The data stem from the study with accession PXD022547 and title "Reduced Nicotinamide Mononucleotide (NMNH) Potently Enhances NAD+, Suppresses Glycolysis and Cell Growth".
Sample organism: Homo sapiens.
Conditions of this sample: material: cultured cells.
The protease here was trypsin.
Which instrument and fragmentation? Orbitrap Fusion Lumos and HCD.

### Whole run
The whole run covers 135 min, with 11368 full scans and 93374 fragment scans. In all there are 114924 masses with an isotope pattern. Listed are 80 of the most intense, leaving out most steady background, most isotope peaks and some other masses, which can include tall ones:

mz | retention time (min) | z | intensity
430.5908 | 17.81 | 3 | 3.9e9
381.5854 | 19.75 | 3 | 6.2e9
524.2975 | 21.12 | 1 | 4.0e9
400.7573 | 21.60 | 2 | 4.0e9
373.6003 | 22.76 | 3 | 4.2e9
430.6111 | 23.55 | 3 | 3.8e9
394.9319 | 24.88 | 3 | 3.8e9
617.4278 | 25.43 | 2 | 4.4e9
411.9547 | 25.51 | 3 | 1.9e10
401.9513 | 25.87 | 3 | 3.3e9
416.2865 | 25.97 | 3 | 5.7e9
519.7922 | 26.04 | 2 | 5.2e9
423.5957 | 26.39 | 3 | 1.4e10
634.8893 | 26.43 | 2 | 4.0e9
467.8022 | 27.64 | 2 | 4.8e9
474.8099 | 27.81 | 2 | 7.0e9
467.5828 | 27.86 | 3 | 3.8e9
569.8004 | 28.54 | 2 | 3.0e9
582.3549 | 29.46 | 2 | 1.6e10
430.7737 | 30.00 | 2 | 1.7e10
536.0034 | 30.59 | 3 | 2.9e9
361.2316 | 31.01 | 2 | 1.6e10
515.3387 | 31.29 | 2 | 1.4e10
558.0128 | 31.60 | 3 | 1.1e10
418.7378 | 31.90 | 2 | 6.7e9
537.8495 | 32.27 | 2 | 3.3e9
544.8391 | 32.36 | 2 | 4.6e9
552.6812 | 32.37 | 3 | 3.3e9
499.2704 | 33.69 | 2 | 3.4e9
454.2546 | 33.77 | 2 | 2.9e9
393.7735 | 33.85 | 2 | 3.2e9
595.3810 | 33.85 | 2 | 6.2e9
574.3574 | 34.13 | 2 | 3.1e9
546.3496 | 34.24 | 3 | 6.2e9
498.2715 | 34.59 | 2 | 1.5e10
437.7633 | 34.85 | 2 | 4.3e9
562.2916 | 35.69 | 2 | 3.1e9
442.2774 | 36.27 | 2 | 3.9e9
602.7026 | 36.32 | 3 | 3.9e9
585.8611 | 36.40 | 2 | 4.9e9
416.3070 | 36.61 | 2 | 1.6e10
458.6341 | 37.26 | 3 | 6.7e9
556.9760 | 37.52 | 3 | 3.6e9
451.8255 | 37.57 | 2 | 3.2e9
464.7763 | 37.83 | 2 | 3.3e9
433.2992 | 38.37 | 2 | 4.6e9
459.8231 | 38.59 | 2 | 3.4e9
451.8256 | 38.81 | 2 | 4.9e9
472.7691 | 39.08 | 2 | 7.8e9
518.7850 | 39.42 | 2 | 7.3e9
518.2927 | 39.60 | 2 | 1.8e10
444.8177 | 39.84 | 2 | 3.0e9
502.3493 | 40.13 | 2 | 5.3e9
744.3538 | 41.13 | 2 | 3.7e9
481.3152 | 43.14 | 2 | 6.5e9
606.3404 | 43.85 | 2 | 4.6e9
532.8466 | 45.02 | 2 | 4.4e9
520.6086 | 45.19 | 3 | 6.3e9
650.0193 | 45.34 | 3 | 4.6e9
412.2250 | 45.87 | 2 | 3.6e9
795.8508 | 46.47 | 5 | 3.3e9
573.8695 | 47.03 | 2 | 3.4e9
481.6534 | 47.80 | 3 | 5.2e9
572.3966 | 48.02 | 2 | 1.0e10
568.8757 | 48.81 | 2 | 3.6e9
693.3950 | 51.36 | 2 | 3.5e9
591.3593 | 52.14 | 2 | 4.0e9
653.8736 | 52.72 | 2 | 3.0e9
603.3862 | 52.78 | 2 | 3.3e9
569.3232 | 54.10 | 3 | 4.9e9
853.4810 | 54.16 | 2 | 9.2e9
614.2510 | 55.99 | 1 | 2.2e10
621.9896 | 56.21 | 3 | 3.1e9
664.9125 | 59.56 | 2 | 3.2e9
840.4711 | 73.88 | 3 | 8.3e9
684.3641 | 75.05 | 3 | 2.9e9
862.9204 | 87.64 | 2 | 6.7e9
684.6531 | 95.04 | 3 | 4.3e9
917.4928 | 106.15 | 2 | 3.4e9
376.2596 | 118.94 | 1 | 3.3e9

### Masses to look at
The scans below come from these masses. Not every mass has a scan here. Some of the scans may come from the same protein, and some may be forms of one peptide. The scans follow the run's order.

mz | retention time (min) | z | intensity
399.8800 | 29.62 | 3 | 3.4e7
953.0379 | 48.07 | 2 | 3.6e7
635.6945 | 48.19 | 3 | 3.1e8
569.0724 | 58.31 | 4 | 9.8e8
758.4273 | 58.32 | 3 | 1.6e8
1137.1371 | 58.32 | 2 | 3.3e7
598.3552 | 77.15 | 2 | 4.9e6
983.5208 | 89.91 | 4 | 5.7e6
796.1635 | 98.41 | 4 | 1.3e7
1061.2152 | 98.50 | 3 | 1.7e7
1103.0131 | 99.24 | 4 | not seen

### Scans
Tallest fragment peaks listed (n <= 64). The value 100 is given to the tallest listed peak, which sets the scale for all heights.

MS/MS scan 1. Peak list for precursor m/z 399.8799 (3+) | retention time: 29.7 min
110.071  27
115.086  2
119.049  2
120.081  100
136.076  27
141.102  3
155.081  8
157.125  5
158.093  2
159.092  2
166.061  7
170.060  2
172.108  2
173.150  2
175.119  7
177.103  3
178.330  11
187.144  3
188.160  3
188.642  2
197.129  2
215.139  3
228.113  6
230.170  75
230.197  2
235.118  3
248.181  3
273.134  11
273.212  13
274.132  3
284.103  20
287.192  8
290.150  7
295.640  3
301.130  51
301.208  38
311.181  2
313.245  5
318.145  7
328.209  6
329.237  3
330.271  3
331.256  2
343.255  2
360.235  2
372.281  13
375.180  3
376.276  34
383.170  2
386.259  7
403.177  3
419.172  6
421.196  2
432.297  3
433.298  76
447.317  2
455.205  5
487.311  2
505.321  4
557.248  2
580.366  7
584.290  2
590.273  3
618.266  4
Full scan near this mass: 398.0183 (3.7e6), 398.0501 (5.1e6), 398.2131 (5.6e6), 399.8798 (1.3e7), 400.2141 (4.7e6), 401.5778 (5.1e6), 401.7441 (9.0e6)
Peak assignments:
- 376.276: y1 +K[+229.1629]
- 188.642: y1^2
- 433.298: y2 +G
- 580.366: y3 +F
- 301.130: b2 +YH
- 455.205: b4 +PG
- 618.266: b5 +Y
- 383.170: b6^2 +F
- 273.134: a2
- 590.273: a5
- 155.081: int PG
- 235.118: int HP
- 318.145: int PGY
- 110.071: imm H
- 120.081: imm F
- 136.076: imm Y
- 230.170: whole tag
Interpretation: YHPGYFGK[+229.1629]
Match confidence: highly likely
Protein: Large ribosomal subunit protein uL15 (RPL27A, P46776)

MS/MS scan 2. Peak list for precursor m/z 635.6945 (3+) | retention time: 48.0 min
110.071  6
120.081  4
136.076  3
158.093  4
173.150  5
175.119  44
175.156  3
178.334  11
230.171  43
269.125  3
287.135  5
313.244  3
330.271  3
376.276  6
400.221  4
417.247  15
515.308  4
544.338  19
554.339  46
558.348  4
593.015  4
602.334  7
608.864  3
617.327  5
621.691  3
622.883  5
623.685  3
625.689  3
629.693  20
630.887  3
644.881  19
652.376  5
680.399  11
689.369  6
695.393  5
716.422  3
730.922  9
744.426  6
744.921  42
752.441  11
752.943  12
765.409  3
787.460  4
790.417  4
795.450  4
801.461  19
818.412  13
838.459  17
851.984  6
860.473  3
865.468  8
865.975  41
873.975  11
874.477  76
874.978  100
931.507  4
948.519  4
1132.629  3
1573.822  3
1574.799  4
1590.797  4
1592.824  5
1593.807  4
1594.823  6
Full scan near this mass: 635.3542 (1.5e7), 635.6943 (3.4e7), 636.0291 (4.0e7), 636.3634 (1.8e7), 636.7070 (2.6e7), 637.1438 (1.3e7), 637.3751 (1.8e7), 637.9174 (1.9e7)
Peak assignments:
- 175.119: y1 +R
- 417.247: y3 +LE
- 617.327: y5 +AE
- 544.338: y7^2 +LK[+229.1629]
- 608.864: y8^2 +E
- 652.376: y9^2 +S
- 554.339: y10^3 +K[+229.1629]
- 602.334: b3 +[+42.0106]-SDK[+229.1629]
- 689.369: b4 +S
- 818.412: b5 +E
- 644.881: b7^2 +LK[+229.1629]
- 680.399: b8^2 +A
- 744.921: b9^2 +E
- 801.461: b10^2 +L
- 158.093: y1-NH3
- 287.135: y2-NH3
- 400.221: y3-NH3
- 790.417: a5
- 629.693: p-H2O^3
- 558.348: int K[+229.1629]AE
- 230.171: whole tag
Interpretation: [+42.0106]-SDK[+229.1629]SELK[+229.1629]AELER
Match confidence: almost certain
Protein: Cytoplasmic dynein 1 intermediate chain 2 (DYNC1I2, Q13409)

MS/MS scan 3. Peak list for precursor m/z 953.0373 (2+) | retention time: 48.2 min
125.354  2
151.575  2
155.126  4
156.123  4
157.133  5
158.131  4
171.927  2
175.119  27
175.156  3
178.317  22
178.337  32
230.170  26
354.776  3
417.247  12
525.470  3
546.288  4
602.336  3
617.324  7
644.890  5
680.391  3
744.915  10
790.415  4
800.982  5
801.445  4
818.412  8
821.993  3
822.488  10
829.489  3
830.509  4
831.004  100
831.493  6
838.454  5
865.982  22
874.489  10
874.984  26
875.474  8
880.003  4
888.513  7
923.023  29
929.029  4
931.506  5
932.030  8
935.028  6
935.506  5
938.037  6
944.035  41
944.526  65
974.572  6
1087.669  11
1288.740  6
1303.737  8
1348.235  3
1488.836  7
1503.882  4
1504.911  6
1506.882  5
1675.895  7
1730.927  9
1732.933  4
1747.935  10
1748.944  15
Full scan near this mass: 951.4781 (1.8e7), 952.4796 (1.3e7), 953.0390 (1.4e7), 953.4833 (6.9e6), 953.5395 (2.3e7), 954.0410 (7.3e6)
The same neutral mass as scan 2, at another charge and at about the same time. Recurring here: scan 2's b3, b5, b7^2, b8^2, b9^2, y1, y3 and y5.
Peak assignments:
- 175.119: y1 +R
- 417.247: y3 +LE
- 546.288: y4 +E
- 617.324: y5 +A
- 974.572: y6 +K[+229.1629]
- 1087.669: y7 +L
- 1303.737: y9 +SE
- 831.004: y10^2 +K[+229.1629]
- 888.513: y11^2 +D
- 602.336: b3 +[+42.0106]-SDK[+229.1629]
- 818.412: b5 +SE
- 931.506: b6 +L
- 1288.740: b7 +K[+229.1629]
- 644.890: b7^2
- 680.391: b8^2 +A
- 1488.836: b9 +E
- 744.915: b9^2
- 1730.927: b11 +LE
- 865.982: b11^2
- 821.993: y10-H2O^2
- 822.488: y10-NH3^2
- 880.003: y11-NH3^2
- 790.415: a5
- 944.035: p-H2O^2
- 944.526: p-NH3^2
- 230.170: whole tag
Interpretation: [+42.0106]-SDK[+229.1629]SELK[+229.1629]AELER
Match confidence: almost certain
Protein: Cytoplasmic dynein 1 intermediate chain 2 (DYNC1I2, Q13409)

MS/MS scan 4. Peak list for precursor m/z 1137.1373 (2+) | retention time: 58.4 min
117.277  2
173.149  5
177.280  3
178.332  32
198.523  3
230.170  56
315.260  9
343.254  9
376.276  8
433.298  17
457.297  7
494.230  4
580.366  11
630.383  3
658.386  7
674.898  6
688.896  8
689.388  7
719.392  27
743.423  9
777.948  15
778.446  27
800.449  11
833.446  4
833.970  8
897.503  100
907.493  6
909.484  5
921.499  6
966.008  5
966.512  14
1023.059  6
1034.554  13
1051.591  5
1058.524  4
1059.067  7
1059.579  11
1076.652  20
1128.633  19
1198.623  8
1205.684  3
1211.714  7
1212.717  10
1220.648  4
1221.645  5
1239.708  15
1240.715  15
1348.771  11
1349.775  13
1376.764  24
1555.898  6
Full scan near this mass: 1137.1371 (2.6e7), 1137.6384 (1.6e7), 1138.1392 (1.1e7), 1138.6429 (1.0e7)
Against scan 1, this peptide measures about 1075.64 Da heavier. The peaks in common include scan 1's y1, y2 and y3. Moved by the same mass: scan 1's b2 to 1376.764 (b7 here).
Peak assignments:
- 376.276: y1 +K[+229.1629]
- 433.298: y2 +G
- 580.366: y3 +F
- 743.423: y4 +Y
- 800.449: y5 +G
- 897.503: y6 +P
- 1034.554: y7 +H
- 777.948: y9^2 +K[+229.1629]Y
- 966.008: y12^2 +NFD
- 343.254: b1 +[+229.1629]-I
- 457.297: b2 +N
- 719.392: b4 +FD
- 1076.652: b5 +K[+229.1629]
- 1239.708: b6 +Y
- 1376.764: b7 +H
- 688.896: b7^2
- 315.260: a1
- 1211.714: a6
- 1348.771: a7
- 1128.633: p-NH3^2
- 658.386: int K[+229.1629]YH
- 230.170: whole tag
- 778.446: y9^2 isotope
- 1212.717: a6 isotope
- 1240.715: b6 isotope
- 1349.775: a7 isotope
Interpretation: [+229.1629]-INFDK[+229.1629]YHPGYFGK[+229.1629]
Match confidence: almost certain
Protein: Large ribosomal subunit protein uL15 (RPL27A, P46776)

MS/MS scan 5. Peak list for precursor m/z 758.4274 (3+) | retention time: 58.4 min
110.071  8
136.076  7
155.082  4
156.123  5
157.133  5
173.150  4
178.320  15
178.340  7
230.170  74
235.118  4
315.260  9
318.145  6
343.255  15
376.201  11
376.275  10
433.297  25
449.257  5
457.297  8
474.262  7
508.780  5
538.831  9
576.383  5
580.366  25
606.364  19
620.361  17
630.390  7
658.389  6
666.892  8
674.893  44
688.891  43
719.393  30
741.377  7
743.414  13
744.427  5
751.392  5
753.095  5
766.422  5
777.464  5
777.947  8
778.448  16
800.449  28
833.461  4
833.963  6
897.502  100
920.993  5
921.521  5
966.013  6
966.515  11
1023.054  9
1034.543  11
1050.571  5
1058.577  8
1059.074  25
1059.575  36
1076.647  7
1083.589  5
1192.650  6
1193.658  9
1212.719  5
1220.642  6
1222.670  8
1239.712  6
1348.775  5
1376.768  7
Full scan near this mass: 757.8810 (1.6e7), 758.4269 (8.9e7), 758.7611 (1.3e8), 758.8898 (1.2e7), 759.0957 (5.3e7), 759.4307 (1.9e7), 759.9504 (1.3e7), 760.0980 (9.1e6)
Same neutral mass as scan 4, at another charge and at about the same time. Recurring here: that scan's b7^2, y1, y2, y3, y5, y6, y9^2 and y12^2.
Peak assignments:
- 376.275: y1 +K[+229.1629]
- 433.297: y2 +G
- 580.366: y3 +F
- 800.449: y5 +GY
- 897.502: y6 +P
- 449.257: y6^2
- 777.947: y9^2 +K[+229.1629]YH
- 966.013: y12^2 +NFD
- 343.255: b1 +[+229.1629]-I
- 457.297: b2 +N
- 719.393: b4 +FD
- 1076.647: b5 +K[+229.1629]
- 538.831: b5^2
- 1239.712: b6 +Y
- 620.361: b6^2
- 1376.768: b7 +H
- 688.891: b7^2
- 920.993: b11^2
- 315.260: a1
- 1348.775: a7
- 155.082: int PG
- 235.118: int HP
- 318.145: int PGY
- 658.389: int K[+229.1629]YH
- 110.071: imm H
- 136.076: imm Y
- 230.170: whole tag
- 966.515: y12^2 isotope
Interpretation: [+229.1629]-INFDK[+229.1629]YHPGYFGK[+229.1629]
Match confidence: almost certain
Protein: Large ribosomal subunit protein uL15 (RPL27A, P46776)

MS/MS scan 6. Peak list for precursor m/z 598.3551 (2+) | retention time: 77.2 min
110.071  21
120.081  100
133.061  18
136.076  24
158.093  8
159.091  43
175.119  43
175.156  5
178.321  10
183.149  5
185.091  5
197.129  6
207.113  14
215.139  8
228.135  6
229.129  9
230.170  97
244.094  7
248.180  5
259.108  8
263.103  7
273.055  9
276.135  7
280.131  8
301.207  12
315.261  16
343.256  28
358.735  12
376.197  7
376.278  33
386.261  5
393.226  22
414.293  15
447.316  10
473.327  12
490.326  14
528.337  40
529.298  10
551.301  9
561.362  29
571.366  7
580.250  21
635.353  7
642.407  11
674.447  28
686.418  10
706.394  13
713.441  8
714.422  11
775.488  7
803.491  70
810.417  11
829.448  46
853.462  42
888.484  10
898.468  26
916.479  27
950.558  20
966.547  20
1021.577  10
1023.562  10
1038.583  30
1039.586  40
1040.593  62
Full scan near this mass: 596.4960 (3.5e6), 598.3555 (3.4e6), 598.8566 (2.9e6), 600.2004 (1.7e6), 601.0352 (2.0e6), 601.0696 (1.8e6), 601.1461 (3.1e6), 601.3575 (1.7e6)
Peak assignments:
- 175.119: y1 +R
- 393.226: y3 +FA
- 635.353: y5 +LE
- 706.394: y6 +A
- 853.462: y7 +F
- 343.256: b1 +[+229.1629]-L
- 490.326: b2 +F
- 561.362: b3 +A
- 674.447: b4 +L
- 803.491: b5 +E
- 950.558: b6 +F
- 158.093: y1-NH3
- 229.129: y2-NH3
- 376.197: y3-NH3
- 315.261: a1
- 120.081: imm F
- 230.170: whole tag
Interpretation: [+229.1629]-LFALEFAR
Match confidence: almost certain
Protein: Retinol dehydrogenase 10 (RDH10, Q8IZV5)

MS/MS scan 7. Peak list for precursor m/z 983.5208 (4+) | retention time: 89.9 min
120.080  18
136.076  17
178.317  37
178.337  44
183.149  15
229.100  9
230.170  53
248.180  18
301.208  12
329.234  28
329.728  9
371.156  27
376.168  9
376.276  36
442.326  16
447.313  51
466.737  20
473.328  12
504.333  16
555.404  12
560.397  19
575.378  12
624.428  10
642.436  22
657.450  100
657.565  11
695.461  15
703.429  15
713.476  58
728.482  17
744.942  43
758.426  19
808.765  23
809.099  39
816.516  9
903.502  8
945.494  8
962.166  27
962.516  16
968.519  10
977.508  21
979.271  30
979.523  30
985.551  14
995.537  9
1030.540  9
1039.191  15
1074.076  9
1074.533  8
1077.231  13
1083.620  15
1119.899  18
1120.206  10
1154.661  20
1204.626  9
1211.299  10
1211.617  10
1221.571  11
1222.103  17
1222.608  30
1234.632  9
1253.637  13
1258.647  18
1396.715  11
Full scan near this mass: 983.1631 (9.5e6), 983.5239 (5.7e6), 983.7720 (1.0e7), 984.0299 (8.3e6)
Peak assignments:
- 376.276: y1 +K[+229.1629]
- 447.313: y2 +A
- 504.333: y3 +G
- 575.378: y4 +A
- 703.429: y5 +Q
- 816.516: y6 +I
- 744.942: y10^2
- 808.765: y18^3
- 301.208: b1 +[+229.1629]-A
- 758.426: b5
- 985.551: b7 +IN
- 1222.103: b19^2
- 1039.191: b23^3
- 968.519: b7-NH3
- 977.508: b15-NH3^2
- 473.328: a3
- 979.271: p-NH3^4
- 120.080: imm F
- 136.076: imm Y
- 230.170: whole tag
- 809.099: y18^3 isotope
- 979.523: p-NH3^4 isotope
- 1222.608: b19^2 isotope
Interpretation: [+229.1629]-ALSEQINIFFDYSGRDLEDK[+229.1629]EGEIQAGAK[+229.1629]
Match confidence: highly likely
Protein: Cytoplasmic dynein 1 intermediate chain 2 (DYNC1I2, Q13409)

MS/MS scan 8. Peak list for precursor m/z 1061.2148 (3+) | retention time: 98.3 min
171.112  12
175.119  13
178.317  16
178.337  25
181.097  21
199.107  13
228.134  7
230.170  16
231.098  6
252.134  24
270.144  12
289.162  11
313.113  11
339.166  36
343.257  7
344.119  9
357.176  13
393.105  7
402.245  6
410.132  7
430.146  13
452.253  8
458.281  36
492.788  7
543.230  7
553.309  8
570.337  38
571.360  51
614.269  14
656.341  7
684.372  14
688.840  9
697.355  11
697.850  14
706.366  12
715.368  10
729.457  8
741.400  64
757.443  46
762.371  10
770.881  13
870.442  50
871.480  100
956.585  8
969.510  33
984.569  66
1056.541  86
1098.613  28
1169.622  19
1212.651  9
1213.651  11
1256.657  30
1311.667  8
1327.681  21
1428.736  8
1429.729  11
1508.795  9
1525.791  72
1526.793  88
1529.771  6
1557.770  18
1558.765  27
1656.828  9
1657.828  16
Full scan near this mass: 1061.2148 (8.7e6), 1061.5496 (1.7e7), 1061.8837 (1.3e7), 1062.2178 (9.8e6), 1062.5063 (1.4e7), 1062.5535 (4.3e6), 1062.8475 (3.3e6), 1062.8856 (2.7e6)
Peak assignments:
- 175.119: y1 +R
- 289.162: y2 +N
- 402.245: y3 +L
- 570.337: y5 +PA
- 684.372: y6 +N
- 741.400: y7 +G
- 870.442: y8 +E
- 969.510: y9 +V
- 1056.541: y10 +S
- 1169.622: y11 +I
- 1256.657: y12 +S
- 1525.791: y15 +PTA
- 343.257: b1 +[+229.1629]-L
- 458.281: b2 +D
- 571.360: b3 +L
- 757.443: b4 +W
- 871.480: b5 +N
- 984.569: b6 +L
- 1098.613: b7 +N
- 1212.651: b8 +N
- 1327.681: b9 +D
- 1428.736: b10 +T
- 1557.770: b11 +E
- 1656.828: b12 +V
- 553.309: y5-NH3
- 706.366: y14-NH3^2
- 1529.771: a11
- 171.112: int PT-CO
- 181.097: int PT-H2O
- 199.107: int PT
- 228.134: int NL
- 231.098: int TE
- 252.134: int PTA-H2O
- 270.144: int PTA
- 344.119: int NND
- 357.176: int PTAS
- 230.170: whole tag
- 1213.651: b8 isotope
- 1429.729: b10 isotope
- 1526.793: y15 isotope
- 1558.765: b11 isotope
- 1657.828: b12 isotope
Interpretation: [+229.1629]-LDLWNLNNDTEVPTASISVEGNPALNR
Match confidence: almost certain
Protein: Cytoplasmic dynein 1 intermediate chain 2 (DYNC1I2, Q13409)

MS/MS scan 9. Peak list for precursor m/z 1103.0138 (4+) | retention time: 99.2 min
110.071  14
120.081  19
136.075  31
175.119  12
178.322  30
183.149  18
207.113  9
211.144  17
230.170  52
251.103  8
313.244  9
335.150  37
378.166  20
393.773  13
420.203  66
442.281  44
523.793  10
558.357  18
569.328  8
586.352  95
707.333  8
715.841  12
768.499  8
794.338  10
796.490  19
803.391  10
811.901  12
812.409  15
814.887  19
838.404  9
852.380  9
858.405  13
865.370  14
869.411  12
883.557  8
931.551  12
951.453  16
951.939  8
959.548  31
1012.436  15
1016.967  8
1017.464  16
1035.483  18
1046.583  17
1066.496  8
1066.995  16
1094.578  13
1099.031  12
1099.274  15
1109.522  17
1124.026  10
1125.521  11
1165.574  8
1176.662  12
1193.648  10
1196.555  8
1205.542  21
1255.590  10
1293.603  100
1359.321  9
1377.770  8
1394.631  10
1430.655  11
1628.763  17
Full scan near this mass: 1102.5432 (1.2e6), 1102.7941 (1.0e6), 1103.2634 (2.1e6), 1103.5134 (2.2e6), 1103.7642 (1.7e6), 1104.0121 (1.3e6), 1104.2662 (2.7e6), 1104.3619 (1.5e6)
Peak assignments:
- 175.119: y1 +R
- 420.203: y4 +GMG
- 794.338: y7 +C[+57.0215]VD
- 865.370: y8 +A
- 1012.436: y9 +F
- 1125.521: y10 +L
- 1196.555: y11 +A
- 1293.603: y12 +P
- 1430.655: y13 +H
- 715.841: y13^2
- 1628.763: y15 +PT
- 814.887: y15^2
- 858.405: y16^2 +S
- 951.453: y17^2 +W
- 1016.967: y18^2 +M
- 1066.496: y19^2 +V
- 1124.026: y20^2 +D
- 1205.542: y21^2 +Y
- 586.352: b3 +NNK[+229.1629]
- 796.490: b5 +PL
- 959.548: b6 +Y
- 1046.583: b7 +S
- 523.793: b7^2
- 1193.648: b8 +F
- 811.901: b12^2
- 869.411: b13^2 +D
- 707.333: y13-NH3^2
- 569.328: b3-NH3
- 803.391: b12-NH3^2
- 558.357: a3
- 931.551: a6
- 183.149: int PL-CO
- 211.144: int PL
- 251.103: int YS
- 378.166: int DYV
- 110.071: imm H
- 120.081: imm F
- 136.075: imm Y
- 230.170: whole tag
- 812.409: b12^2 isotope
- 1017.464: y18^2 isotope
- 1066.995: y19^2 isotope
Interpretation: NNK[+229.1629]PLYSFEDNADYVYDVMWSPTHPALFAC[+57.0215]VDGMGR
Match confidence: almost certain
Protein: Cytoplasmic dynein 1 intermediate chain 2 (DYNC1I2, Q13409)

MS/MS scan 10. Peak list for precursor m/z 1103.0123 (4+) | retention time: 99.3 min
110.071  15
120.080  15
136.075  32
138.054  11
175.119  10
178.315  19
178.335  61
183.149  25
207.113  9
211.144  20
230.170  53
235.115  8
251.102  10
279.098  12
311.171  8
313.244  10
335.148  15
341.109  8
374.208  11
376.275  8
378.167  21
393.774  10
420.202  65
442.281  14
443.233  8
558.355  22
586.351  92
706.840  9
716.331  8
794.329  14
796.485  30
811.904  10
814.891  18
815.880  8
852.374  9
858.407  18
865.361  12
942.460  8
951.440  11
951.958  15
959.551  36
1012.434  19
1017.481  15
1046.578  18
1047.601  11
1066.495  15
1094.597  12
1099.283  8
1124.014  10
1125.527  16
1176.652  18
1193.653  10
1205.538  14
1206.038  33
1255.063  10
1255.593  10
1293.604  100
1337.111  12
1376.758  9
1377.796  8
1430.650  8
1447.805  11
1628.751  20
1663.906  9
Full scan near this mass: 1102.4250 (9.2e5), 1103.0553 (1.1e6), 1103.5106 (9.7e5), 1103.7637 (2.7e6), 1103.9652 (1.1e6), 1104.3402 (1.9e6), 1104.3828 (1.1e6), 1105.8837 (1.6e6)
The same precursor as scan 9 and at about the same time. Recurring here: scan 9's y13, y15, y15^2, y16^2, y17^2, y19^2, y20^2 and y21^2.
Peak assignments:
- 175.119: y1 +R
- 420.202: y4 +GMG
- 794.329: y7 +C[+57.0215]VD
- 865.361: y8 +A
- 1012.434: y9 +F
- 1125.527: y10 +L
- 1293.604: y12 +PA
- 1430.650: y13 +H
- 1628.751: y15 +PT
- 814.891: y15^2
- 858.407: y16^2 +S
- 951.440: y17^2 +W
- 1066.495: y19^2 +VM
- 1124.014: y20^2 +D
- 1205.538: y21^2 +Y
- 1255.063: y22^2 +V
- 586.351: b3 +NNK[+229.1629]
- 796.485: b5 +PL
- 959.551: b6 +Y
- 1046.578: b7 +S
- 1193.653: b8 +F
- 811.904: b12^2
- 706.840: y13-H2O^2
- 558.355: a3
- 183.149: int PL-CO
- 211.144: int PL
- 251.102: int YS
- 279.098: int DY
- 374.208: int PLY
- 378.167: int DYV
- 110.071: imm H
- 120.080: imm F
- 136.075: imm Y
- 230.170: whole tag
- 1206.038: y21^2 isotope
Interpretation: NNK[+229.1629]PLYSFEDNADYVYDVMWSPTHPALFAC[+57.0215]VDGMGR
Match confidence: almost certain
Protein: Cytoplasmic dynein 1 intermediate chain 2 (DYNC1I2, Q13409)

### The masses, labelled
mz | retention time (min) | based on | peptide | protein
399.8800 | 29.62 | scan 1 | YHPGYFGK[+229.1629] | RPL27A
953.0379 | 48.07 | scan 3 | [+42.0106]-SDK[+229.1629]SELK[+229.1629]AELER | DYNC1I2
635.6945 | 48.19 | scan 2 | [+42.0106]-SDK[+229.1629]SELK[+229.1629]AELER | DYNC1I2
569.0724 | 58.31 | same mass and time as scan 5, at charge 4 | [+229.1629]-INFDK[+229.1629]YHPGYFGK[+229.1629] | RPL27A
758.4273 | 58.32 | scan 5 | [+229.1629]-INFDK[+229.1629]YHPGYFGK[+229.1629] | RPL27A
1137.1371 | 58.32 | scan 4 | [+229.1629]-INFDK[+229.1629]YHPGYFGK[+229.1629] | RPL27A
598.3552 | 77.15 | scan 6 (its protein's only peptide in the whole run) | [+229.1629]-LFALEFAR | RDH10 (rests on one peptide)
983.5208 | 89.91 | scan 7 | [+229.1629]-ALSEQINIFFDYSGRDLEDK[+229.1629]EGEIQAGAK[+229.1629] | DYNC1I2
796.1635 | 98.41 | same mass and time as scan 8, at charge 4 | [+229.1629]-LDLWNLNNDTEVPTASISVEGNPALNR | DYNC1I2
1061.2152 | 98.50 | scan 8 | [+229.1629]-LDLWNLNNDTEVPTASISVEGNPALNR | DYNC1I2
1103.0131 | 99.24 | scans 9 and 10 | NNK[+229.1629]PLYSFEDNADYVYDVMWSPTHPALFAC[+57.0215]VDGMGR | DYNC1I2

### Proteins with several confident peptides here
- Scans 1, 4 and 5: 2 peptides of Large ribosomal subunit protein uL15 (RPL27A, P46776). These scans cover residues 43-55 of its 148 residues.
- Scans 2, 3, 7, 8, 9 and 10: 4 peptides of Cytoplasmic dynein 1 intermediate chain 2 (DYNC1I2, Q13409). These scans cover residues 2-13, 236-264 and 513-575 of its 638 residues.